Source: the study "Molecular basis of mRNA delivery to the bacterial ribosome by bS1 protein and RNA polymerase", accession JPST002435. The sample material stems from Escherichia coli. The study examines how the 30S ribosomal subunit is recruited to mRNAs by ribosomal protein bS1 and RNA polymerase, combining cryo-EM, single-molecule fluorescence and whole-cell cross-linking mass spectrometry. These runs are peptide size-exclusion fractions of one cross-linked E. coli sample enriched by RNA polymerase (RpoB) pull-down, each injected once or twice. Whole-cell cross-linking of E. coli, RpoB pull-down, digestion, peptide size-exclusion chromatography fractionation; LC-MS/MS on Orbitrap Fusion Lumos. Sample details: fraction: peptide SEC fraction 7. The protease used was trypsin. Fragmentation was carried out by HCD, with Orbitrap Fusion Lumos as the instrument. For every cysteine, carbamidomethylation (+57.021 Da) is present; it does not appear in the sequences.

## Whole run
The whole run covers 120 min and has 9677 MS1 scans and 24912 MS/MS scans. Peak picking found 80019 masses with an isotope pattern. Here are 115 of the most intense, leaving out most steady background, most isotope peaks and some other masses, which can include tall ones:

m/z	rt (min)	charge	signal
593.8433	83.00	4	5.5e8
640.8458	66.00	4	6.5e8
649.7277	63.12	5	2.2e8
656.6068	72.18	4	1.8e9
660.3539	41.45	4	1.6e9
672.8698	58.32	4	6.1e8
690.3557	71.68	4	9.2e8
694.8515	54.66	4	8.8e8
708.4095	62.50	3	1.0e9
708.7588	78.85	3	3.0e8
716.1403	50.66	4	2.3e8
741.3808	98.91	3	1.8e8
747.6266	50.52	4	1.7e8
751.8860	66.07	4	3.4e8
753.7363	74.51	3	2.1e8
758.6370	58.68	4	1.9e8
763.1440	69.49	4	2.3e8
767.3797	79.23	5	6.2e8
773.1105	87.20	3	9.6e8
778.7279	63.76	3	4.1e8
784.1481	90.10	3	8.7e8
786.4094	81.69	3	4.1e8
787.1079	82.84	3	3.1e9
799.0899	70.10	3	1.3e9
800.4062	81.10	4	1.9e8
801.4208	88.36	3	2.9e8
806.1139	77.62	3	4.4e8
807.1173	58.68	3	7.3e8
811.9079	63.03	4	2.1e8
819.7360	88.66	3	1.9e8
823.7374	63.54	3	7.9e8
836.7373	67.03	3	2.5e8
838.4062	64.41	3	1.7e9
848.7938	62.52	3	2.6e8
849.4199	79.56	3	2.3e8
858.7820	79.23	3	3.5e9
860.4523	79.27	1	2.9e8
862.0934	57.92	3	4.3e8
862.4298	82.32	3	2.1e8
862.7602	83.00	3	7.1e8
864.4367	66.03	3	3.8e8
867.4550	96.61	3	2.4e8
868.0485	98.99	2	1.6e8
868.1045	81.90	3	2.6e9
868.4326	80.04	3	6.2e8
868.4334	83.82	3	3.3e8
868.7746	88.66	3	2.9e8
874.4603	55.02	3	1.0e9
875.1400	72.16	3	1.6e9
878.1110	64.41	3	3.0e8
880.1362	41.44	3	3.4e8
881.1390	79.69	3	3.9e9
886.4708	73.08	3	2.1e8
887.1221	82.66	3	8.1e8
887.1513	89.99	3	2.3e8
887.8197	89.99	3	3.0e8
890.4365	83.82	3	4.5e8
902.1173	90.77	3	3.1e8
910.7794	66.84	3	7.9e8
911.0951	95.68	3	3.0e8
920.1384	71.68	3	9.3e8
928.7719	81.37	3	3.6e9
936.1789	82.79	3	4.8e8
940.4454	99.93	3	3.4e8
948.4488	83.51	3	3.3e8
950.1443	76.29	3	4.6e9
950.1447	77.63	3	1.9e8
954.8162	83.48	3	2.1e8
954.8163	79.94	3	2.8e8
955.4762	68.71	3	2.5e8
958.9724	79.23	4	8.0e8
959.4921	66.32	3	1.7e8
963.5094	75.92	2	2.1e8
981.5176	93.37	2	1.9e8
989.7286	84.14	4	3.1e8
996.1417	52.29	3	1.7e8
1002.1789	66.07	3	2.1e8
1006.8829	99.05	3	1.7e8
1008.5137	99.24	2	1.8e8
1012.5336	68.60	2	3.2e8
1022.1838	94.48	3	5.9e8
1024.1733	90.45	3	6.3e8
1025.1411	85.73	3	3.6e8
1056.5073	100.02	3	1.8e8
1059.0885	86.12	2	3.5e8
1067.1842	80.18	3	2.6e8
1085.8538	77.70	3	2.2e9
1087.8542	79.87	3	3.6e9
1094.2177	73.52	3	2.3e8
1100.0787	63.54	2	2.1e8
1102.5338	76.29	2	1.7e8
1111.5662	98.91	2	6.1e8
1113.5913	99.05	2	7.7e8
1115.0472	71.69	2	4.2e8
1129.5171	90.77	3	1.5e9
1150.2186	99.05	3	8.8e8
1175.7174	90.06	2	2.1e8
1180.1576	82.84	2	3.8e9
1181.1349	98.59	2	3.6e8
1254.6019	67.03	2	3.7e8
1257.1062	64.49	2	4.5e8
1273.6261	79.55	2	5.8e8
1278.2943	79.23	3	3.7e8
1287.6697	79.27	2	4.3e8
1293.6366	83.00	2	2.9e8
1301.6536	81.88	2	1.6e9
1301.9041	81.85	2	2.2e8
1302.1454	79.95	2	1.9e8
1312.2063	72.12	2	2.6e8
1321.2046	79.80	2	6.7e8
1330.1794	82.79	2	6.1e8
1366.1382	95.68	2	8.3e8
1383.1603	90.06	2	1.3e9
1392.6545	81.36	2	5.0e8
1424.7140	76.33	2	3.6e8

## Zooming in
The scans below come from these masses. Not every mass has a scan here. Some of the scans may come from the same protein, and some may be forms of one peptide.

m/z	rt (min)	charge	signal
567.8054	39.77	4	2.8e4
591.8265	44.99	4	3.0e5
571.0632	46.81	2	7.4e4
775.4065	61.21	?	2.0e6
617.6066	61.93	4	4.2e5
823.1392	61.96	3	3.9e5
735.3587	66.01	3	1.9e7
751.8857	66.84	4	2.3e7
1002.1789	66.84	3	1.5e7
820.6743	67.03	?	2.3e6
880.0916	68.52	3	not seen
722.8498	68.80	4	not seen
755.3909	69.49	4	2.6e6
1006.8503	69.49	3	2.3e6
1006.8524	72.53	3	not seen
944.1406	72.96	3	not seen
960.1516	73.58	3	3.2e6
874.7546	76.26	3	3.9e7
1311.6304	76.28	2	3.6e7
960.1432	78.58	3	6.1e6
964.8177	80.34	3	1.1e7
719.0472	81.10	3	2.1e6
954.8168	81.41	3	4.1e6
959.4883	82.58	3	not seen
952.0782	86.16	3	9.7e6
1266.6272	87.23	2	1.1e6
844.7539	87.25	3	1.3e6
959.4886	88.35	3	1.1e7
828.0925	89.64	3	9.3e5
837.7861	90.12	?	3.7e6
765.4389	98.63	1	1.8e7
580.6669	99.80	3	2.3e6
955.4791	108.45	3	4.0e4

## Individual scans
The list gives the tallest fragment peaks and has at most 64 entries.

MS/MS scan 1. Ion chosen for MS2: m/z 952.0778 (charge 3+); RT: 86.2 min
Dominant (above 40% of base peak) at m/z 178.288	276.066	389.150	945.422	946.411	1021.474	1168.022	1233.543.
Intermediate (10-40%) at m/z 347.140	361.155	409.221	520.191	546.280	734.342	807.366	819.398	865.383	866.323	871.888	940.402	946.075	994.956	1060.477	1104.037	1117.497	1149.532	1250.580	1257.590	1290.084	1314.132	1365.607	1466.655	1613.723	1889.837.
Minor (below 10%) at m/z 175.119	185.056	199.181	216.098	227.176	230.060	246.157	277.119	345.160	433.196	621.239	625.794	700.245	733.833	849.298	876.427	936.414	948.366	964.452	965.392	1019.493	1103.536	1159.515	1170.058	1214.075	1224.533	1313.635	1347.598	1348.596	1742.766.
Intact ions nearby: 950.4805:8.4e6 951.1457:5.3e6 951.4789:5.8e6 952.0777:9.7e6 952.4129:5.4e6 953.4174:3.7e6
Peptide: CDLMTNMVFEFTDTQGVMGMHYAR (prob. 0.99)
Peak labels:
- y1, 175.119
- int(TN), 216.098
- y2, 246.157
- b2, 276.066
- int(FE), 277.119
- int(NMV), 345.160
- int(MTN), 347.140
- a3, 361.155
- b3, 389.150
- y3, 409.221
- y7²⁺, 433.196
- b4, 520.191
- y4, 546.280
- b5, 621.239
- y11²⁺, 625.794
- y13²⁺, 733.833
- y6, 734.342
- y14²⁺, 807.366
- b7-NH3, 849.298
- y7, 865.383
- b7, 866.323
- y15²⁺, 871.888
- y16-H2O²⁺, 936.414
- y16²⁺, 945.422
- precursor-H2O³⁺, 946.075
- precursor-NH3³⁺, 946.411
- b8-NH3, 948.366
- y8, 964.452
- b8, 965.392
- y17²⁺, 994.956
- y9, 1021.474
- y18²⁺, 1060.477
- y19²⁺, 1117.497
- y10, 1149.532
- y20-NH3²⁺, 1159.515
- y20²⁺, 1168.022
- y21-H2O²⁺, 1224.533
- y21²⁺, 1233.543
- y11, 1250.580
- y22²⁺, 1290.084
- y23²⁺, 1347.598
- y12, 1365.607
- y13, 1466.655
- y14, 1613.723
- y15, 1742.766
- y16, 1889.837

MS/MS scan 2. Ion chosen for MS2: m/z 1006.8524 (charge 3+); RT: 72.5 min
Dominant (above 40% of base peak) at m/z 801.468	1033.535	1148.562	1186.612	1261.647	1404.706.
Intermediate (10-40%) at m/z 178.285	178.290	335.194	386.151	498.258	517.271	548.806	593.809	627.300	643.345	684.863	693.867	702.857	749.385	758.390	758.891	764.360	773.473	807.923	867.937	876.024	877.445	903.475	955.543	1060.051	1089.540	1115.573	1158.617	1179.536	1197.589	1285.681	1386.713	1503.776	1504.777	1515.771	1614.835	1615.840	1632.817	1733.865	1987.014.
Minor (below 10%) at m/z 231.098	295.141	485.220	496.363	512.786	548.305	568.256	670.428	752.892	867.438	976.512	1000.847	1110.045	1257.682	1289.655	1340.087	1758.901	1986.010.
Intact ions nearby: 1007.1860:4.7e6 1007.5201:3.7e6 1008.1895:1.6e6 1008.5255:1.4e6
Peptide: RILLSSMPGCAVTEVE[Methyl]IDGVLHEYSTK (prob. 0.90)
Peak labels:
- int(TE), 231.098
- y3, 335.194
- int(PGCA), 386.151
- int(PGCAV), 485.220
- b4, 496.363
- y4, 498.258
- y9²⁺, 517.271
- b11²⁺, 593.809
- y5, 627.300
- b12²⁺, 643.345
- b6, 670.428
- b13-H2O²⁺, 684.863
- b13²⁺, 693.867
- y12²⁺, 702.857
- b14-H2O²⁺, 749.385
- b14²⁺, 758.390
- b14²⁺ iso1, 758.891
- y6, 764.360
- a7, 773.473
- b7, 801.468
- b15²⁺, 807.923
- y15²⁺, 867.438
- y15²⁺ iso1, 867.937
- y7, 877.445
- b9, 955.543
- y8, 976.512
- precursor-H2O³⁺, 1000.847
- y9, 1033.535
- b10, 1115.573
- y10, 1148.562
- a11, 1158.617
- b11, 1186.612
- a12, 1257.682
- y11, 1261.647
- b12, 1285.681
- y12, 1404.706
- y13, 1503.776
- y13 iso1, 1504.777
- b14, 1515.771
- b15, 1614.835
- b15 iso1, 1615.840
- y14, 1632.817
- y15, 1733.865
- b18, 1986.010
- b18 iso1, 1987.014

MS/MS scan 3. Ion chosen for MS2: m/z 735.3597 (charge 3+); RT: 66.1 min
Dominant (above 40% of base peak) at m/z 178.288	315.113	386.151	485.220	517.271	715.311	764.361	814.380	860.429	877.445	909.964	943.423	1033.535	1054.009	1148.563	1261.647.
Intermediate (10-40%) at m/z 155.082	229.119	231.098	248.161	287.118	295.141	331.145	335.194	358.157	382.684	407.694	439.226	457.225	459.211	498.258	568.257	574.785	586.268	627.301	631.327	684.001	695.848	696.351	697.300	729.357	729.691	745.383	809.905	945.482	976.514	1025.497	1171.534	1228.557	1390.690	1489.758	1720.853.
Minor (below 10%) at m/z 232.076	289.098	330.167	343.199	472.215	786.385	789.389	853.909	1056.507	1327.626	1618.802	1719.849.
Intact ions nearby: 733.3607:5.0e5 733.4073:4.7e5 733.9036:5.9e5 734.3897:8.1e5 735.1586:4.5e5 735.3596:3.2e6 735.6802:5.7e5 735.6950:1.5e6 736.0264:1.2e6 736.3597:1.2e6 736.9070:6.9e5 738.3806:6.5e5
Compared with scan 2, this peptide measures about 814.48 Da lighter. Shared peaks include scan 2's y5, y6, y7, y8, y9, y9²⁺, y10 and y11. Moved by the same mass: scan 2's b18 to 1171.534 (b11 here).
Peptide: PGCAVTEVEIDGVLHEYSTK (prob. 0.99)
Peak labels:
- b2, 155.082
- int(EV), 229.119
- int(TE), 231.098
- int(CA), 232.076
- y2, 248.161
- a3, 287.118
- int(GCA), 289.098
- b3, 315.113
- int(VTE), 330.167
- int(CAV), 331.145
- y3, 335.194
- a4, 358.157
- y6²⁺, 382.684
- b4, 386.151
- y7²⁺, 439.226
- a5, 457.225
- int(TEVE), 459.211
- b5, 485.220
- y4, 498.258
- y9²⁺, 517.271
- b6-H2O, 568.257
- y10²⁺, 574.785
- b6, 586.268
- y5, 627.301
- y11²⁺, 631.327
- y18³⁺, 684.001
- y12²⁺, 695.848
- y12²⁺ iso1, 696.351
- b7-H2O, 697.300
- b7, 715.311
- precursor-H2O³⁺, 729.357
- precursor-NH3³⁺, 729.691
- y13²⁺, 745.383
- y6, 764.361
- a8, 786.385
- b15²⁺, 789.389
- y14²⁺, 809.905
- b8, 814.380
- b16²⁺, 853.909
- y15²⁺, 860.429
- y7, 877.445
- y16²⁺, 909.964
- b9, 943.423
- y17²⁺, 945.482
- y8, 976.514
- y18²⁺, 1025.497
- y9, 1033.535
- y19²⁺, 1054.009
- b10, 1056.507
- y10, 1148.563
- b11, 1171.534
- b12, 1228.557
- y11, 1261.647
- b13, 1327.626
- y12, 1390.690
- y13, 1489.758
- y14, 1618.802
- y15, 1719.849
- y15 iso1, 1720.853

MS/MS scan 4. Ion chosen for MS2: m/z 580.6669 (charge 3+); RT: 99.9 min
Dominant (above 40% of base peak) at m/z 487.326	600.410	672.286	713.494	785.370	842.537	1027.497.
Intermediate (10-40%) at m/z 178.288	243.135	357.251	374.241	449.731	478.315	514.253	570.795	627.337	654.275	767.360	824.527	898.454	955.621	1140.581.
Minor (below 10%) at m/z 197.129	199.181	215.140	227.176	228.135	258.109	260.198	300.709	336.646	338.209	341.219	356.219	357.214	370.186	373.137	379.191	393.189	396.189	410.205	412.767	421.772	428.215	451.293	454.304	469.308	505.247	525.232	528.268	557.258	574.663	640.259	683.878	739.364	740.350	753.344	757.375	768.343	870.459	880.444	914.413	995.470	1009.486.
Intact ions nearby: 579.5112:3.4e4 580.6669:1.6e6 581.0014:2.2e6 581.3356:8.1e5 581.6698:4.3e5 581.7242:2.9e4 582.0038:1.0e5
Peptide: E[Methyl]GVQEDILEILLNLK (prob. 0.75); EGVQE[Methyl]DILEILLNLK (prob. 0.05); another sequence or form (prob. 0.20)
Too few site-determining ions to place the modification firmly.
Peak labels for the leading candidate:
- int(IL-CO), 199.181
- int(LE-CO), 215.140
- int(IL), 227.176
- int(VQ), 228.135
- int(LE), 243.135
- int(QE), 258.109
- y2, 260.198
- y5²⁺, 300.709
- int(ILE-H2O), 338.209
- int(LLN), 341.219
- int(ILE), 356.219
- y3-NH3, 357.214
- y6²⁺, 357.251
- int(QED), 373.137
- y3, 374.241
- b4-H2O, 410.205
- y7-H2O²⁺, 412.767
- y7²⁺, 421.772
- b4, 428.215
- int(ILLN), 454.304
- y8-H2O²⁺, 469.308
- y8²⁺, 478.315
- y4, 487.326
- b5, 557.258
- precursor-H2O³⁺, 574.663
- y5, 600.410
- b6-H2O, 654.275
- b6, 672.286
- y6, 713.494
- a7, 757.375
- b7-H2O, 767.360
- b7-NH3, 768.343
- b7, 785.370
- y7-H2O, 824.527
- y7, 842.537
- a8, 870.459
- b8-H2O, 880.444
- b8, 898.454
- y8, 955.621
- b9-H2O, 1009.486
- b9, 1027.497
- b10, 1140.581

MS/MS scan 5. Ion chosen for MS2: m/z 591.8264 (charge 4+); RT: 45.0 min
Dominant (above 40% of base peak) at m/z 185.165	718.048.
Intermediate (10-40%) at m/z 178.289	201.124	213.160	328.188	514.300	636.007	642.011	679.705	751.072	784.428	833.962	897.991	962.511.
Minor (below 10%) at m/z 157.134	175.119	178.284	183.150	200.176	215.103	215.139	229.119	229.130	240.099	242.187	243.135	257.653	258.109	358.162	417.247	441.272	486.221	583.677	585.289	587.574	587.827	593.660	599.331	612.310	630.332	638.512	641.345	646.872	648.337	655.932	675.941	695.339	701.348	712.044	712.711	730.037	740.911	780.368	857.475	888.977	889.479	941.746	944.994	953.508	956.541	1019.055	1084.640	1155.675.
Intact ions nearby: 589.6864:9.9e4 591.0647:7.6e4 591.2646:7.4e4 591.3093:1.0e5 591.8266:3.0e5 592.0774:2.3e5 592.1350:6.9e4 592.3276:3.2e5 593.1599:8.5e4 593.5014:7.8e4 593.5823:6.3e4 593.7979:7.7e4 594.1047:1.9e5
Peptide: LVDIEQVSSTHAKVTLEPLER (prob. 0.99)
Peak labels:
- y1, 175.119
- a2, 185.165
- int(VT), 201.124
- b2, 213.160
- int(VD), 215.103
- int(TL), 215.139
- int(DI), 229.119
- int(EQ-H2O), 240.099
- int(IE), 243.135
- y4²⁺, 257.653
- int(EQ), 258.109
- b3, 328.188
- int(DIE), 358.162
- y3, 417.247
- b4, 441.272
- int(DIEQ), 486.221
- y4, 514.300
- precursor-NH3⁴⁺, 587.574
- precursor-NH3⁴⁺ iso1, 587.827
- y17³⁺, 642.011
- y11²⁺, 646.872
- y18³⁺, 679.705
- y19³⁺, 718.048
- y13²⁺, 740.911
- y20³⁺, 751.072
- y14²⁺, 784.428
- y15²⁺, 833.962
- y7, 857.475
- y16-NH3²⁺, 889.479
- y16²⁺, 897.991
- y8, 956.541
- y17²⁺, 962.511
- y18²⁺, 1019.055
- y9, 1084.640
- y10, 1155.675

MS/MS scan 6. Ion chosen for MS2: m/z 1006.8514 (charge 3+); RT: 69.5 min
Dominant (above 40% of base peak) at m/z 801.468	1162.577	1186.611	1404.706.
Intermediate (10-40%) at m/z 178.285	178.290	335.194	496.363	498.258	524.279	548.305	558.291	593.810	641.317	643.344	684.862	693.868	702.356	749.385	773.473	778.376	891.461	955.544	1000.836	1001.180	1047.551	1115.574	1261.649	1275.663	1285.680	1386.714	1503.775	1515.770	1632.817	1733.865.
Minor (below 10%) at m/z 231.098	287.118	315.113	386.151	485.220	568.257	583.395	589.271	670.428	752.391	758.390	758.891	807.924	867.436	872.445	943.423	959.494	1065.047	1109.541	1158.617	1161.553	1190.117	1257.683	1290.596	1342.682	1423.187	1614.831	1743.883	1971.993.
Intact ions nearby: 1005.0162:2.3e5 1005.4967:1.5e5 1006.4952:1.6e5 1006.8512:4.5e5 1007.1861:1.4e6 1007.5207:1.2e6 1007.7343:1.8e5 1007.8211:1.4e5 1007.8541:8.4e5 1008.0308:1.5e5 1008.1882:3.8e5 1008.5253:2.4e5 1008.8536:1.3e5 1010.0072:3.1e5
The same precursor as scan 2, but 3 min earlier. A modification may sit on another residue here, which would move the fragments between the two sites. Recurring here: scan 2's b15²⁺, y3, y4, y12, y13, y14, y15 and y15²⁺.
Peptide: RILLSSMPGCAVTEVEIDGVLHE[Methyl]YSTK (prob. 0.90)
Peak labels:
- int(TE), 231.098
- int(PGC), 315.113
- y3, 335.194
- int(PGCA), 386.151
- int(PGCAV), 485.220
- b4, 496.363
- y4, 498.258
- y9²⁺, 524.279
- b10²⁺, 558.291
- b5, 583.395
- b11²⁺, 593.810
- y5, 641.317
- b12²⁺, 643.344
- b6, 670.428
- b13-H2O²⁺, 684.862
- b13²⁺, 693.868
- b14-H2O²⁺, 749.385
- y13²⁺, 752.391
- b14²⁺, 758.390
- b14²⁺ iso1, 758.891
- a7, 773.473
- y6, 778.376
- b7, 801.468
- b15²⁺, 807.924
- y15²⁺, 867.436
- b16²⁺, 872.445
- y7, 891.461
- b9, 955.544
- precursor-NH3³⁺, 1001.180
- y9, 1047.551
- y20²⁺, 1109.541
- b10, 1115.574
- a11, 1158.617
- y10, 1162.577
- b11, 1186.611
- a12, 1257.683
- y11, 1275.663
- b12, 1285.680
- b24²⁺, 1342.682
- y12, 1404.706
- y13, 1503.775
- b14, 1515.770
- b15, 1614.831
- y14, 1632.817
- y15, 1733.865
- b16, 1743.883
- b18, 1971.993

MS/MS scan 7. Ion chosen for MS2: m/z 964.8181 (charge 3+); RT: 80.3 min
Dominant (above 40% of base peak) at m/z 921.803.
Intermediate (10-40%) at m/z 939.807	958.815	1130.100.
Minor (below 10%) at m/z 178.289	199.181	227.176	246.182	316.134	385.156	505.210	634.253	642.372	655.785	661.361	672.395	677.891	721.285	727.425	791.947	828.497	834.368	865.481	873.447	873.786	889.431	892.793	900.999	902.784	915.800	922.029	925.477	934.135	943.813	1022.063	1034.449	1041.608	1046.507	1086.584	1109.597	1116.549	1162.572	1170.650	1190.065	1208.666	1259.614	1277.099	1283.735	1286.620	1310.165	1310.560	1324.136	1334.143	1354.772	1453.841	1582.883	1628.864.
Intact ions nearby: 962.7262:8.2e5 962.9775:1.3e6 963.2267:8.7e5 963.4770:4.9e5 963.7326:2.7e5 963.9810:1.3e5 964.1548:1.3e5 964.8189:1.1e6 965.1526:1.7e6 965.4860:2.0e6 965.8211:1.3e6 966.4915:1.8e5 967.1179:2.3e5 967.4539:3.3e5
Peptide: ILLSSM[Oxidation]PGCAVTEVE[Methyl]IDGVLHE[Methyl]YSTK (prob. 0.15); ILLSSM[Oxidation]PGCAVTE[Methyl]VEIDGVLHE[Methyl]YSTK (prob. 0.15); another sequence or form (prob. 0.70)
Too few site-determining ions to place the modification firmly.
Peak labels for the leading candidate:
- a2, 199.181
- b2, 227.176
- b6, 661.361
- y7-H2O, 873.447
- y24³⁺, 889.431
- precursor-H2O³⁺, 958.815
- b10, 1046.507
- y20²⁺, 1116.549
- y10, 1162.572
- y21²⁺, 1190.065
- y23²⁺, 1277.099

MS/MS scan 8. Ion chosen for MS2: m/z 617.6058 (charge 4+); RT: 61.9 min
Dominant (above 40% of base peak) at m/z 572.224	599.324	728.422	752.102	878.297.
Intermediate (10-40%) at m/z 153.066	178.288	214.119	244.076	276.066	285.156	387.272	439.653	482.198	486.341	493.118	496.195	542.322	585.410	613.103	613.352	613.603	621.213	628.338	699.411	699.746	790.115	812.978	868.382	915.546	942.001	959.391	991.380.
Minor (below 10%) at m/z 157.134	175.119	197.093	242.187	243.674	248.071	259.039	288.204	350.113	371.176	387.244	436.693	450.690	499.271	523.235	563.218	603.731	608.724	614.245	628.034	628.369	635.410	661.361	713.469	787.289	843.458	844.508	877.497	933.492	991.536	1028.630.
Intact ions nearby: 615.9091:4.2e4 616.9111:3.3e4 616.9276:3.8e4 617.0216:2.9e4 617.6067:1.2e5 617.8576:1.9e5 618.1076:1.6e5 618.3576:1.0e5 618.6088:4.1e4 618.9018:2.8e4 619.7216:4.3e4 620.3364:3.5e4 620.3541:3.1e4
Peptide: VNASTLKEPEEIKLAMQVVVLR (prob. 0.99)
Peak labels:
- y1, 175.119
- b2-NH3, 197.093
- b2, 214.119
- int(LK), 242.187
- y4²⁺, 243.674
- b3, 285.156
- y2, 288.204
- y3, 387.272
- y4, 486.341
- y14³⁺, 542.322
- y5, 585.410
- precursor-H2O⁴⁺, 613.103
- precursor-NH3⁴⁺, 613.352
- precursor-NH3⁴⁺ iso1, 613.603
- y16³⁺, 628.034
- b17³⁺, 628.338
- y16³⁺ iso1, 628.369
- y11²⁺, 635.410
- b18³⁺, 661.361
- y18³⁺, 699.411
- y18³⁺ iso1, 699.746
- y6, 713.469
- y19³⁺, 728.422
- y20³⁺, 752.102
- y21³⁺, 790.115
- y14²⁺, 812.978
- b8, 843.458
- y7, 844.508
- y15²⁺, 877.497
- y8, 915.546
- b17-NH3²⁺, 933.492
- b17²⁺, 942.001
- b18²⁺, 991.536
- y9, 1028.630

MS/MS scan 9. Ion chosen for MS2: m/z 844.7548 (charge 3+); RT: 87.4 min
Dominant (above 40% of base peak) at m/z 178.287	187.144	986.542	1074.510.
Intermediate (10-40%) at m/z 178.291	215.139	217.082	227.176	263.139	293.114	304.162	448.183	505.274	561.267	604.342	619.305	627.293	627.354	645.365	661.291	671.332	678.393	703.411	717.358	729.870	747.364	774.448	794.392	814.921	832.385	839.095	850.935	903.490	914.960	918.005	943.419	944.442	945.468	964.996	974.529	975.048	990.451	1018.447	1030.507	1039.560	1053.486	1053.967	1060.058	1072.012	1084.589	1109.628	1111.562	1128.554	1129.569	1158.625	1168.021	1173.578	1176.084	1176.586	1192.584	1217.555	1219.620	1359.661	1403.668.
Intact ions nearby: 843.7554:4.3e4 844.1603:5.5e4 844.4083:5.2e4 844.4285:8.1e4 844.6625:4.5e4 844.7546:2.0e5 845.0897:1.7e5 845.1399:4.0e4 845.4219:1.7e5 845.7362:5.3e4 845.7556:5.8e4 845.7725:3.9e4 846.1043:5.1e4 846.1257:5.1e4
Peptide: ILLSSMPGCAVTEVEIDGVLHEY (prob. 0.99)
Peak labels:
- b2, 227.176
- y2-H2O, 293.114
- y3, 448.183
- y4, 561.267
- b6-H2O, 627.354
- b6, 645.365
- y6, 717.358
- y7, 832.385
- y17²⁺, 944.442
- y8, 945.468
- b10, 1030.507
- y19²⁺, 1053.486
- y9, 1074.510
- b21²⁺, 1111.562
- b11, 1129.569
- y10, 1173.578
- b22²⁺, 1176.084
- b22²⁺ iso1, 1176.586
- b13, 1359.661
- y12, 1403.668

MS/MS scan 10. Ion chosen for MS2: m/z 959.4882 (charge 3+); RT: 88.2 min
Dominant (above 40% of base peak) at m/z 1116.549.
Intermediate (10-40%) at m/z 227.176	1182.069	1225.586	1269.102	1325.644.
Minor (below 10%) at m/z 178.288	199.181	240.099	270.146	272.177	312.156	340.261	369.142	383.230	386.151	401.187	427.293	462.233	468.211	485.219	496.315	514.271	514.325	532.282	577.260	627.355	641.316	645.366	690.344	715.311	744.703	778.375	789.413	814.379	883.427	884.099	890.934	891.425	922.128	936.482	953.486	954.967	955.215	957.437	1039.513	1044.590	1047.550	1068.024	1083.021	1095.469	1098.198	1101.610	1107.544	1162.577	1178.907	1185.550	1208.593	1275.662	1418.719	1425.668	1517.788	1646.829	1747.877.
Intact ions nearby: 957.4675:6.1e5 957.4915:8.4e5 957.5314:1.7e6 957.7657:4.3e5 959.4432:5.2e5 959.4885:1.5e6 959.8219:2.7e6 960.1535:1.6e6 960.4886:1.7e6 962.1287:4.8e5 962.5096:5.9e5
Against scan 6, this peptide measures about 142.09 Da lighter. The peaks in common include that scan's y5, y6, y9, y10 and y11.
Peptide: ILLSSMPGCAVTEVE[Methyl]IDGVLHE[Methyl]YSTK (prob. 0.90)
Peak labels:
- a2, 199.181
- b2, 227.176
- y5-H2O²⁺, 312.156
- b3, 340.261
- int(PGCA), 386.151
- b4, 427.293
- int(PGCAV), 485.219
- b5-H2O, 496.315
- b5, 514.325
- b6-H2O, 627.355
- y5, 641.316
- b6, 645.366
- y6, 778.375
- y24³⁺, 884.099
- precursor-H2O³⁺, 953.486
- y18²⁺, 1039.513
- y9, 1047.550
- y19²⁺, 1068.024
- y20-H2O²⁺, 1107.544
- y20²⁺, 1116.549
- y10, 1162.577
- y21²⁺, 1182.069
- y22²⁺, 1225.586
- y23²⁺, 1269.102
- y11, 1275.662
- y24²⁺, 1325.644
- y12, 1418.719
- y13, 1517.788
- y14, 1646.829
- y15, 1747.877

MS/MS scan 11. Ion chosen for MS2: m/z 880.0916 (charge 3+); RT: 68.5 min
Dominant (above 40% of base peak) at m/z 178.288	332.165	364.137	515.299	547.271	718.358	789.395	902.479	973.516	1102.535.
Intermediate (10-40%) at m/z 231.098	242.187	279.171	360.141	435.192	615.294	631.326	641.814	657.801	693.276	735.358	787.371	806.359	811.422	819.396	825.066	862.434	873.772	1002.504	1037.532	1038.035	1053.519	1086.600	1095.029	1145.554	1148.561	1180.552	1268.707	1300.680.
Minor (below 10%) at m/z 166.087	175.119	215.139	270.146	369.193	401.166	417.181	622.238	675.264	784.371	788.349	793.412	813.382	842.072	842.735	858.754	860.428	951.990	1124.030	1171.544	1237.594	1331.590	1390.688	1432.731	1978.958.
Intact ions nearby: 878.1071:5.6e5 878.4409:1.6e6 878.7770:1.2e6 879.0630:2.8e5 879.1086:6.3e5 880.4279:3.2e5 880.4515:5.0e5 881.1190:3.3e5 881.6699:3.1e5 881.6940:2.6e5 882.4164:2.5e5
Relative to scan 3, this peptide measures about 434.20 Da heavier. Recurring here: scan 3's y10, y11²⁺, y12 and y15²⁺.
Peptide: LSSM[Oxidation]PGCAVTEVEIDGVLHEYSTK (prob. 0.60); another sequence or form (prob. 0.40)
Peak labels:
- b3-H2O, 270.146
- b4-H2O, 417.181
- b4, 435.192
- y11²⁺, 631.326
- y21³⁺, 784.371
- y22³⁺, 813.382
- precursor-CH4SO³⁺, 858.754
- y15²⁺, 860.428
- y20²⁺, 1102.535
- y10, 1148.561
- y12, 1390.688

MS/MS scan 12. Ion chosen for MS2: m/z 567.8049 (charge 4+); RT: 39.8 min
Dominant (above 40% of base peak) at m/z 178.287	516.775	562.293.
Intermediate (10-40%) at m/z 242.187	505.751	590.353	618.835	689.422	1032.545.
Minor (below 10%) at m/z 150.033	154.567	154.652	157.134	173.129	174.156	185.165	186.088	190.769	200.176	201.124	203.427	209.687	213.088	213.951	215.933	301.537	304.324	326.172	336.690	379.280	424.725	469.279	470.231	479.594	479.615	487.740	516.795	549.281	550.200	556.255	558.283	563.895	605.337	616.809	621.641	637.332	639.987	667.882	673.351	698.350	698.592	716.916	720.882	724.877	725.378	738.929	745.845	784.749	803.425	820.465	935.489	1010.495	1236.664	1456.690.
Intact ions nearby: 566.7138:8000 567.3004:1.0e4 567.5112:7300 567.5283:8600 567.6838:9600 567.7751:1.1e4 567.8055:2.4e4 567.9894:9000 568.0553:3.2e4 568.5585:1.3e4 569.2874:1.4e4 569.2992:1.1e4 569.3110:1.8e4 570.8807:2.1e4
Peptide: AHVKGESTEALLPN[Deamidated]MVATSLAK (prob. 0.90)
Peak labels:
- y2-NH3, 201.124
- int(PN[Deamidated]), 213.088
- int(LPN[Deamidated]), 326.172
- b9²⁺, 470.231
- b10²⁺, 505.751
- y10²⁺, 516.775
- b11²⁺, 562.293
- y6, 590.353
- b12²⁺, 618.835
- y7, 689.422
- b14²⁺, 724.877
- b14²⁺ iso1, 725.378
- y8, 820.465
- y9, 935.489
- b10, 1010.495
- y10, 1032.545
- b12, 1236.664

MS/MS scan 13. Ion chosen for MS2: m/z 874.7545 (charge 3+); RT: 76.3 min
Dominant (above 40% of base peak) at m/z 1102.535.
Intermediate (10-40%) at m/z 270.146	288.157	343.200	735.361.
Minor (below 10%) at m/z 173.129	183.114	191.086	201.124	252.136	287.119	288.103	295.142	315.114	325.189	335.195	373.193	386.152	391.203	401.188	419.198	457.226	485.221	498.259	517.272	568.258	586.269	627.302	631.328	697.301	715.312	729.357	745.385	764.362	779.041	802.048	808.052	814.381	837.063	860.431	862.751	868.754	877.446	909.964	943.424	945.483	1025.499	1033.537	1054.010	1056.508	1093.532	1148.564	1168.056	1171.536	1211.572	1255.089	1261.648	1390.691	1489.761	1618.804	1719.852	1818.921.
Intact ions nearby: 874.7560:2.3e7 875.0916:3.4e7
Relative to scan 3, the neutral mass is about 418.18 Da heavier. The peaks in common include scan 3's y13²⁺, y14, y15, y15²⁺, y16²⁺, y17²⁺, y18²⁺ and y19²⁺.
Peptide: LSSMPGCAVTEVEIDGVLHEYSTK (prob. 0.99)
Peak labels:
- a2, 173.129
- b2-H2O, 183.114
- b2, 201.124
- b3-H2O, 270.146
- b3, 288.157
- int(PGC), 315.114
- y3, 335.195
- int(PGCA), 386.152
- a4, 391.203
- b4-H2O, 401.188
- b4, 419.198
- int(PGCAV), 485.221
- y4, 498.259
- y9²⁺, 517.272
- int(PGCAVT), 586.269
- y5, 627.302
- y11²⁺, 631.328
- y13²⁺, 745.385
- y6, 764.362
- y21³⁺, 779.041
- y22³⁺, 808.052
- y23³⁺, 837.063
- y15²⁺, 860.431
- precursor-H2O³⁺, 868.754
- y7, 877.446
- y16²⁺, 909.964
- y17²⁺, 945.483
- y18²⁺, 1025.499
- y9, 1033.537
- y19²⁺, 1054.010
- y20-H2O²⁺, 1093.532
- y20²⁺, 1102.535
- y10, 1148.564
- y21²⁺, 1168.056
- y22²⁺, 1211.572
- y23²⁺, 1255.089
- y11, 1261.648
- y12, 1390.691
- y13, 1489.761
- y14, 1618.804
- y15, 1719.852
- y16, 1818.921

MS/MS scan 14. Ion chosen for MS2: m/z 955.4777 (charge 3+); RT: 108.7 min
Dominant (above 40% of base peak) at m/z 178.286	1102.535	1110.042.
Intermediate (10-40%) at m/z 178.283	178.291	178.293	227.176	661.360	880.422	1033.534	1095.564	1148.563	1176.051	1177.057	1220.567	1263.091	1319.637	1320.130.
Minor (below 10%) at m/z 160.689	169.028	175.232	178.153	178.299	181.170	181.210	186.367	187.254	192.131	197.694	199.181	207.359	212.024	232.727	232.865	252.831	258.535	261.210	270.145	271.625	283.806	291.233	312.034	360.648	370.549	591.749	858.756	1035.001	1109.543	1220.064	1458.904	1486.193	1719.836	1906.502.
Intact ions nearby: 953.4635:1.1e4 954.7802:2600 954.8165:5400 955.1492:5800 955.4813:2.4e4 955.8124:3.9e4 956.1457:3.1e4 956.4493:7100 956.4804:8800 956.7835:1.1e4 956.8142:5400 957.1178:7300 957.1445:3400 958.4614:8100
Relative to scan 10, this peptide measures about 12.03 Da lighter. The peaks in common include scan 10's b2. Moved by the same mass, divided by the ion's charge: scan 10's y21²⁺ to 1176.051, y23²⁺ to 1263.091, y24²⁺ to 1319.637.
Peptide: ILLSSM[Oxidation]PGCAVTEVEIDGVLHEYSTK (prob. 0.90)
Peak labels:
- a2, 199.181
- b2, 227.176
- b6, 661.360
- y9, 1033.534
- y20²⁺, 1102.535
- y10, 1148.563
- y21²⁺, 1176.051
- y23²⁺, 1263.091
- y24²⁺, 1319.637
- y24²⁺ iso1, 1320.130
- y15, 1719.836

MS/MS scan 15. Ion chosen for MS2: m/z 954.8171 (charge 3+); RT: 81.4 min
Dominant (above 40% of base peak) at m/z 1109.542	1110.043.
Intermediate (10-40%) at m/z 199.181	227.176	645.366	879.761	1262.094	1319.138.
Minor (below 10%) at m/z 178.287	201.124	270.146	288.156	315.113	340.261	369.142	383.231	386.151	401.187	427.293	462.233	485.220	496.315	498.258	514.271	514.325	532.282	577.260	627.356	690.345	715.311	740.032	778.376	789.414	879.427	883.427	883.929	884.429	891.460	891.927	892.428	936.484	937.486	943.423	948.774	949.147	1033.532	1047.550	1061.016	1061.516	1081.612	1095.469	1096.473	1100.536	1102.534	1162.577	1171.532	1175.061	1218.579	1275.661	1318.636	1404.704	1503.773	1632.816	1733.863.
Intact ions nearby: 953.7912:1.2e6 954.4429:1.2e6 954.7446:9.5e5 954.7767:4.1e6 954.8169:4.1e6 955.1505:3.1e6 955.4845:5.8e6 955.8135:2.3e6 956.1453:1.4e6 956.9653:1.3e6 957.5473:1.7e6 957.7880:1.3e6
Peptide: no confident match

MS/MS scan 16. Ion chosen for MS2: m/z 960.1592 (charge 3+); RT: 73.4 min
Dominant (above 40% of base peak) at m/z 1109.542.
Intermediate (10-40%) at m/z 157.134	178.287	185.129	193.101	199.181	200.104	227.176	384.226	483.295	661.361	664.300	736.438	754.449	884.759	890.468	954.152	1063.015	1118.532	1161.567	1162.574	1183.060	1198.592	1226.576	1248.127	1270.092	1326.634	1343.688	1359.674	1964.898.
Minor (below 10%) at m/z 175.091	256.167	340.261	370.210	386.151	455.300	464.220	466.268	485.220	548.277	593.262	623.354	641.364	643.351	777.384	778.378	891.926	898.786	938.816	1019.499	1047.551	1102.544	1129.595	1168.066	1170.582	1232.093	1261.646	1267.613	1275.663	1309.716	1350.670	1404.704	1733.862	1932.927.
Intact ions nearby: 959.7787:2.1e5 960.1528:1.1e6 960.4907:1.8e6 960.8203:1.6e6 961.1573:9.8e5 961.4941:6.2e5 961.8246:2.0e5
Peptide: unknown

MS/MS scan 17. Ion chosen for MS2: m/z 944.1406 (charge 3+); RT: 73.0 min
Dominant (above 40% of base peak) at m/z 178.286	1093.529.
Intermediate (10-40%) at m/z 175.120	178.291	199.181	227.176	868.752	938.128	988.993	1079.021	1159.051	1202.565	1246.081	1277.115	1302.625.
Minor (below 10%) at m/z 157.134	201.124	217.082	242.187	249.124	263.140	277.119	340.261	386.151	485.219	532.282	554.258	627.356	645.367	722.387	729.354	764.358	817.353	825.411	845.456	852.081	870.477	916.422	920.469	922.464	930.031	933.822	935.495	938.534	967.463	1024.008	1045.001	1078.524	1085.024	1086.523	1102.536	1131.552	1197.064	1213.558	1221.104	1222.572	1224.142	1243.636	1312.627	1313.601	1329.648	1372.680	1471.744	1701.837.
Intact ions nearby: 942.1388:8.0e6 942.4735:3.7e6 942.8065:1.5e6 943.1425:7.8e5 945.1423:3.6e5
Peptide: ILLSSMPGCAVTEVEID[Dehydrated]GVLHEYSTK (prob. 0.30); another sequence or form (prob. 0.70)
Peak labels:
- a2, 199.181
- int(LS), 201.124
- b2, 227.176
- b3, 340.261
- int(PGCA), 386.151
- int(PGCAV), 485.219
- b6-H2O, 627.356
- b6, 645.367
- y6, 764.358
- y24³⁺, 868.752
- y19²⁺, 1045.001
- y20-NH3²⁺, 1085.024
- y20²⁺, 1093.529
- y21²⁺, 1159.051
- y22²⁺, 1202.565
- y11, 1243.636
- y23²⁺, 1246.081
- y24²⁺, 1302.625
- y12, 1372.680
- y13, 1471.744
- y15, 1701.837

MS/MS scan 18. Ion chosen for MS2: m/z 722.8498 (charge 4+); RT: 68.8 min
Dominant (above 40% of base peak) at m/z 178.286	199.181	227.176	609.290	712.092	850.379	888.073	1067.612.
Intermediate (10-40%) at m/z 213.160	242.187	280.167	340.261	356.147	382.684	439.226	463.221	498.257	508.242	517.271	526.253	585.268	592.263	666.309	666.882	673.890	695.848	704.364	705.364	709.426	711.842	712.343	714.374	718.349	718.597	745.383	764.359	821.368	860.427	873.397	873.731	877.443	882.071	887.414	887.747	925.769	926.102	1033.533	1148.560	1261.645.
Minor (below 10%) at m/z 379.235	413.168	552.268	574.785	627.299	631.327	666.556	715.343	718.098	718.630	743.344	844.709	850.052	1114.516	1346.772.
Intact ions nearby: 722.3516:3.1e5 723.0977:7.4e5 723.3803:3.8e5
Compared with scan 14, this peptide measures about 23.96 Da heavier. Recurring here: that scan's b2, y9 and y10. Moved by the same mass, divided by the ion's charge: scan 14's y20²⁺ to 1114.516.
Peptide: ILLSSM[Oxidation]PGCAVTEVEIDGVLHEYSTK + an aluminium ion in place of three protons (+23.958 Da) (site open) (prob. 0.85); another sequence or form (prob. 0.15)
Peak labels:
- a2, 199.181
- int(VL), 213.160
- b2, 227.176
- b3, 340.261
- y6²⁺, 382.684
- y7²⁺, 439.226
- y4, 498.257
- y9²⁺, 517.271
- y10²⁺, 574.785
- y5-H2O, 609.290
- y5, 627.299
- y11²⁺, 631.327
- y24⁴⁺, 666.309
- y24⁴⁺ iso1, 666.556
- y12²⁺, 695.848
- precursor-H2O⁴⁺, 718.349
- precursor-NH3⁴⁺, 718.597
- y20³⁺, 743.344
- y13²⁺, 745.383
- y6, 764.359
- y22³⁺, 821.368
- y23³⁺, 850.379
- y7, 877.443
- y24³⁺, 888.073
- y25³⁺, 925.769
- y25³⁺ iso1, 926.102
- y9, 1033.533
- y20²⁺, 1114.516
- y10, 1148.560
- y11, 1261.645

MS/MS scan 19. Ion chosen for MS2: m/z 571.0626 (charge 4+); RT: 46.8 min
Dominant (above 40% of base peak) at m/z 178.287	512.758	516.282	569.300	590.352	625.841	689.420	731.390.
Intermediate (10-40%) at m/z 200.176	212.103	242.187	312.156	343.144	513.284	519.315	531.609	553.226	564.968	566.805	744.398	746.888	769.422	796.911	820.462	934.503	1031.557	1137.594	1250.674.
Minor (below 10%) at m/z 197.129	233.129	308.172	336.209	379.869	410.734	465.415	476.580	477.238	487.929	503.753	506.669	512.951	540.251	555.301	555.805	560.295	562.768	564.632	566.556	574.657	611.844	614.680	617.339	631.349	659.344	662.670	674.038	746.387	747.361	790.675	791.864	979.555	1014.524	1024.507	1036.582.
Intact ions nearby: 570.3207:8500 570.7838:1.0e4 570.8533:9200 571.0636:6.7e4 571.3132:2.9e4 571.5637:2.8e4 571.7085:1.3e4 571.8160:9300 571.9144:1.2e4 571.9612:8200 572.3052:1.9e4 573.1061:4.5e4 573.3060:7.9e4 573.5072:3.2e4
Peptide: AHVKGE[Methyl]STEALLPNMVATSLAK (prob. 0.20); AHVKGESTE[Methyl]ALLPNMVATSLAK (prob. 0.20); another sequence or form (prob. 0.60)
Too few site-determining ions to place the modification firmly.
Peak labels for the leading candidate:
- int(PN), 212.103
- b3, 308.172
- y7-H2O²⁺, 336.209
- int(PNM), 343.144
- b11³⁺, 379.869
- y8²⁺, 410.734
- b9²⁺, 477.238
- b14³⁺, 487.929
- b10-H2O²⁺, 503.753
- b10²⁺, 512.758
- y10²⁺, 516.282
- y5, 519.315
- b15³⁺, 531.609
- b11-H2O²⁺, 560.295
- b16³⁺, 564.632
- b16³⁺ iso1, 564.968
- precursor-H2O⁴⁺, 566.556
- precursor-NH3⁴⁺, 566.805
- b11²⁺, 569.300
- y6, 590.352
- b12²⁺, 625.841
- y7, 689.420
- b14²⁺, 731.390
- b15²⁺, 796.911
- y8, 820.462
- y9, 934.503
- y10-NH3, 1014.524
- b10, 1024.507
- y10, 1031.557
- b11, 1137.594
- b12, 1250.674

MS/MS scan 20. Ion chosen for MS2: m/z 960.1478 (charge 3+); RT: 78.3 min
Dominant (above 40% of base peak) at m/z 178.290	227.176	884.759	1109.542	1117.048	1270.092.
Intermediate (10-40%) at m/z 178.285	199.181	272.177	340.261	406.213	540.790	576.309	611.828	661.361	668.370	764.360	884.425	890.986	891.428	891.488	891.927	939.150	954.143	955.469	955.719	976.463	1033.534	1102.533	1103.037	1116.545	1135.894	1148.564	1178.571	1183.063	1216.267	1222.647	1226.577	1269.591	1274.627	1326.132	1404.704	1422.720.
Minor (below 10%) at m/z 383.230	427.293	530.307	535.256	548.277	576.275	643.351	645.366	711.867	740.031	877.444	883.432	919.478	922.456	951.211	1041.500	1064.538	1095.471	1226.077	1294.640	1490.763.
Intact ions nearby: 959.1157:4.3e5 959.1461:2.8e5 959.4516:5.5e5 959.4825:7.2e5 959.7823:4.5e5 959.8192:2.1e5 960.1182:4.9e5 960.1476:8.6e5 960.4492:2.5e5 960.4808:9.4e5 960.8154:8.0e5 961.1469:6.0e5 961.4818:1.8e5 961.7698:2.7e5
Peptide: ILLSSM[Oxidation]PGCAVTEVE[Methyl]IDGVLHEYSTK (prob. 0.35); another sequence or form (prob. 0.65)
Peak labels:
- a2, 199.181
- b2, 227.176
- b3, 340.261
- b4, 427.293
- b6-H2O, 643.351
- b6, 661.361
- y6, 764.360
- y7, 877.444
- y24³⁺, 884.759
- y25³⁺, 922.456
- precursor-H2O³⁺, 954.143
- y9, 1033.534
- y20²⁺, 1109.542
- y10, 1148.564
- y21²⁺, 1183.063
- y22²⁺, 1226.577
- y23²⁺, 1270.092
- y12, 1404.704

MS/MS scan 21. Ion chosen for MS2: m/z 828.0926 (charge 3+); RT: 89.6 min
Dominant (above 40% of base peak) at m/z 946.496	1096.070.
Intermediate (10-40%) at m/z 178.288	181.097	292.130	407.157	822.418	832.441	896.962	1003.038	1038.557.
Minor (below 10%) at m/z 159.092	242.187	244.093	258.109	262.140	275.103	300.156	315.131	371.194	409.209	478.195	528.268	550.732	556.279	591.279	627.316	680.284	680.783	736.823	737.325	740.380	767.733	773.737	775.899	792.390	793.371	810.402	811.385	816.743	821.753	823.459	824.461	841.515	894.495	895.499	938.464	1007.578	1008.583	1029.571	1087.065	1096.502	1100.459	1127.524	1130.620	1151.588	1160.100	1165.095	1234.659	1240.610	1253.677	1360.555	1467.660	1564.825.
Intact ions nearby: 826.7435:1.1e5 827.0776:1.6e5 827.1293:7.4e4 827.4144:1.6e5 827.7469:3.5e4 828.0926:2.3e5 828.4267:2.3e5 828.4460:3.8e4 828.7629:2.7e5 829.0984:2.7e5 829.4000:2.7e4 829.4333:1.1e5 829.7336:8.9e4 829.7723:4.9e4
Peptide: YQDALVELAELRE[Methyl]PVDAFFDK (prob. 0.35); YQDALVELAE[Methyl]LREPVDAFFDK (prob. 0.35); YQDALVELAELR[Methyl]EPVDAFFDK (prob. 0.15)
Too few site-determining ions to place the modification firmly.
Peak labels for the leading candidate:
- int(QD), 244.093
- y2, 262.140
- b2-NH3, 275.103
- b2, 292.130
- int(DAL), 300.156
- int(QDA), 315.131
- b3, 407.157
- y3, 409.209
- b4, 478.195
- y4, 556.279
- b5, 591.279
- y5, 627.316
- y12²⁺, 740.380
- y20³⁺, 773.737
- y13²⁺, 775.899
- precursor-NH3³⁺, 822.418
- y14²⁺, 832.441
- y15²⁺, 896.962
- y8, 938.464
- y16²⁺, 946.496
- y17²⁺, 1003.038
- y18²⁺, 1038.557
- y19-H2O²⁺, 1087.065
- y19²⁺, 1096.070
- y20-NH3²⁺, 1151.588
- y20²⁺, 1160.100

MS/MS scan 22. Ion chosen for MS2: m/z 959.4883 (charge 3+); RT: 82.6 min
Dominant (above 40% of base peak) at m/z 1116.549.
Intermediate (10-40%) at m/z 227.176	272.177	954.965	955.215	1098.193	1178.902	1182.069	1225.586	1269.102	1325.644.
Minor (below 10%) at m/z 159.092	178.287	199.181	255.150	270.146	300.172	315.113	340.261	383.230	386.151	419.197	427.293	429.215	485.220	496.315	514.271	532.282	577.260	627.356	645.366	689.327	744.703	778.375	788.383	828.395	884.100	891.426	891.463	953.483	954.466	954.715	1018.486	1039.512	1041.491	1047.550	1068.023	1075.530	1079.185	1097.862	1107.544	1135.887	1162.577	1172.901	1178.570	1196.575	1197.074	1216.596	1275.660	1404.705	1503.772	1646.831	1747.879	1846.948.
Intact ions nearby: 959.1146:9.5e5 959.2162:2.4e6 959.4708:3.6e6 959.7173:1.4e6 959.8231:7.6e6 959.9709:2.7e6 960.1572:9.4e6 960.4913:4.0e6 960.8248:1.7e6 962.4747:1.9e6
Same precursor as scan 10, but 6 min earlier. A modification may sit on another residue here, which would move the fragments between the two sites. The peaks in common include scan 10's y18²⁺, y19²⁺, y20²⁺, y21²⁺, y22²⁺, y23²⁺, y24²⁺ and y24³⁺.
Peptide: ILLSSMPGCAVTE[Methyl]VEIDGVLHE[Methyl]YSTK (prob. 0.90)
Peak labels:
- a2, 199.181
- b2, 227.176
- int(PGC), 315.113
- b3, 340.261
- int(PGCA), 386.151
- int(LSSM), 419.197
- b4, 427.293
- int(PGCAV), 485.220
- b5-H2O, 496.315
- b6-H2O, 627.356
- b6, 645.366
- y6, 778.375
- y24³⁺, 884.100
- y7, 891.463
- precursor-H2O³⁺, 953.483
- y18²⁺, 1039.512
- y9, 1047.550
- y19²⁺, 1068.023
- y20-H2O²⁺, 1107.544
- y20²⁺, 1116.549
- y10, 1162.577
- y21²⁺, 1182.069
- y22²⁺, 1225.586
- y23²⁺, 1269.102
- y11, 1275.660
- y24²⁺, 1325.644
- y12, 1404.705
- y13, 1503.772
- y14, 1646.831
- y15, 1747.879
- y16, 1846.948

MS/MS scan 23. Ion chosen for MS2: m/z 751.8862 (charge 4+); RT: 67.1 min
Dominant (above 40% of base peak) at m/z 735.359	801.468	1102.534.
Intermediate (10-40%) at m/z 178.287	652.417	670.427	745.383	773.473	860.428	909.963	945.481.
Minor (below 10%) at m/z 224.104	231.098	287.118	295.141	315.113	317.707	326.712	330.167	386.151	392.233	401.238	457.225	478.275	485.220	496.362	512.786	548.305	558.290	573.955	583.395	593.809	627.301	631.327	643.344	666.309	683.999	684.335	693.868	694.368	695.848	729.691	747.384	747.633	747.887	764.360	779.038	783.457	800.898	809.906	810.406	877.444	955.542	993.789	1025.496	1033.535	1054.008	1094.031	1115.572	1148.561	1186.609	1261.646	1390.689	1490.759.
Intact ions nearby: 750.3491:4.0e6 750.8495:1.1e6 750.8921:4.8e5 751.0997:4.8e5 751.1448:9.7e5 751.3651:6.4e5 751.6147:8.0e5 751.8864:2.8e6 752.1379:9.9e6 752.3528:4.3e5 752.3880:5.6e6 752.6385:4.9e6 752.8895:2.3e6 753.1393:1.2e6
Relative to scan 6, this peptide measures about 14.02 Da lighter. Recurring here: that scan's b7, b9, b10, b10²⁺, b11, b11²⁺, b12²⁺ and b13²⁺. Moved by the same mass: scan 6's y5 to 627.301, y6 to 764.360, y7 to 877.444, y9 to 1033.535, y10 to 1148.561.
Peptide: RILLSSMPGCAVTEVEIDGVLHEYSTK (prob. 0.99)
Peak labels:
- int(TE), 231.098
- int(PGC), 315.113
- b6-H2O²⁺, 326.712
- int(VTE), 330.167
- int(PGCA), 386.151
- b7-H2O²⁺, 392.233
- b7²⁺, 401.238
- b9²⁺, 478.275
- int(PGCAV), 485.220
- b4, 496.362
- b10²⁺, 558.290
- y15³⁺, 573.955
- b5, 583.395
- b11²⁺, 593.809
- y5, 627.301
- y11²⁺, 631.327
- b12²⁺, 643.344
- b6-H2O, 652.417
- b6, 670.427
- y18³⁺, 683.999
- y18³⁺ iso1, 684.335
- b13²⁺, 693.868
- b13²⁺ iso1, 694.368
- y12²⁺, 695.848
- y20³⁺, 735.359
- y13²⁺, 745.383
- precursor-H2O⁴⁺, 747.384
- precursor-NH3⁴⁺, 747.633
- precursor-NH3⁴⁺ iso1, 747.887
- y6, 764.360
- a7, 773.473
- y21³⁺, 779.038
- b7-H2O, 783.457
- y14-H2O²⁺, 800.898
- b7, 801.468
- y14²⁺, 809.906
- y14²⁺ iso1, 810.406
- y15²⁺, 860.428
- y7, 877.444
- y16²⁺, 909.963
- y17²⁺, 945.481
- b9, 955.542
- y18²⁺, 1025.496
- y9, 1033.535
- y19²⁺, 1054.008
- y20-NH3²⁺, 1094.031
- y20²⁺, 1102.534
- b10, 1115.572
- y10, 1148.561
- b11, 1186.609
- y11, 1261.646
- y12, 1390.689

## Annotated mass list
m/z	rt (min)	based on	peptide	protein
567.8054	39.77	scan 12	AHVKGESTEALLPN[Deamidated]MVATSLAK	glyS
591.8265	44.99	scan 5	LVDIEQVSSTHAKVTLEPLER	rpoA
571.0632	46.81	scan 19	AHVKGE[Methyl]STEALLPNMVATSLAK (only a guess)	glyS, if the peptide is right
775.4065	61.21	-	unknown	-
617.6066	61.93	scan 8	VNASTLKEPEEIKLAMQVVVLR	glyS
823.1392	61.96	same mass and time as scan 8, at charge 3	VNASTLKEPEEIKLAMQVVVLR	glyS
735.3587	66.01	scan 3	PGCAVTEVEIDGVLHEYSTK	rpoA
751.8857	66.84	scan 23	RILLSSMPGCAVTEVEIDGVLHEYSTK	rpoA
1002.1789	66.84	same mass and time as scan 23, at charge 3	RILLSSMPGCAVTEVEIDGVLHEYSTK	rpoA
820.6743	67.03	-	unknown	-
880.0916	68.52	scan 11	LSSM[Oxidation]PGCAVTEVEIDGVLHEYSTK (uncertain)	rpoA, if the peptide is right
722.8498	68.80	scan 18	ILLSSM[Oxidation]PGCAVTEVEIDGVLHEYSTK and an aluminium ion in place of three protons (+23.958 Da), position not fixed by the fragments	rpoA
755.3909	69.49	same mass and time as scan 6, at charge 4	RILLSSMPGCAVTEVEIDGVLHE[Methyl]YSTK	rpoA
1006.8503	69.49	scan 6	RILLSSMPGCAVTEVEIDGVLHE[Methyl]YSTK	rpoA
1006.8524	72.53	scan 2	RILLSSMPGCAVTEVE[Methyl]IDGVLHEYSTK	rpoA
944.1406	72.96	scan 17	ILLSSMPGCAVTEVEID[Dehydrated]GVLHEYSTK (only a guess)	rpoA, if the peptide is right
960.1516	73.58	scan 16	unknown	-
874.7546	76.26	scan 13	LSSMPGCAVTEVEIDGVLHEYSTK	rpoA
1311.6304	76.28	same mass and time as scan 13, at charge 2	LSSMPGCAVTEVEIDGVLHEYSTK	rpoA
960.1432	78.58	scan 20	ILLSSM[Oxidation]PGCAVTEVE[Methyl]IDGVLHEYSTK (only a guess)	rpoA, if the peptide is right
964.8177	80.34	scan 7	ILLSSM[Oxidation]PGCAVTEVE[Methyl]IDGVLHE[Methyl]YSTK (only a guess)	rpoA, if the peptide is right
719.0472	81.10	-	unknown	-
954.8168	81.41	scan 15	unknown	-
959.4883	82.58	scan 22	ILLSSMPGCAVTE[Methyl]VEIDGVLHE[Methyl]YSTK	rpoA
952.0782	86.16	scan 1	CDLMTNMVFEFTDTQGVMGMHYAR	glyS
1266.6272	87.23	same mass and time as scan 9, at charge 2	ILLSSMPGCAVTEVEIDGVLHEY	rpoA
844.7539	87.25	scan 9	ILLSSMPGCAVTEVEIDGVLHEY	rpoA
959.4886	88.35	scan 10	ILLSSMPGCAVTEVE[Methyl]IDGVLHE[Methyl]YSTK	rpoA
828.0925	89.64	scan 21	YQDALVELAELRE[Methyl]PVDAFFDK (site uncertain)	glyS
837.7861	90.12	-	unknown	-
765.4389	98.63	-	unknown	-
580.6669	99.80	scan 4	E[Methyl]GVQEDILEILLNLK (uncertain)	rpoA, if the peptide is right
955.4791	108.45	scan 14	ILLSSM[Oxidation]PGCAVTEVEIDGVLHEYSTK	rpoA

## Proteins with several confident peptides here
- Scans 1, 8, 12 and 21: 4 peptides of Glycine--tRNA ligase beta subunit (glyS, P67031). These scans cover residues 120-141, 395-418, 601-622 and 634-654 of its 689 residues. Scan 19 may belong here too.
- Scans 2, 3, 5, 6, 9, 10, 13, 14, 18, 22 and 23: 6 peptides of DNA-directed RNA polymerase subunit alpha (rpoA, P0A7Z6). These scans cover residues 13-33 and 45-71 of its 329 residues. Scans 4, 7, 11, 17 and 20 may belong here too.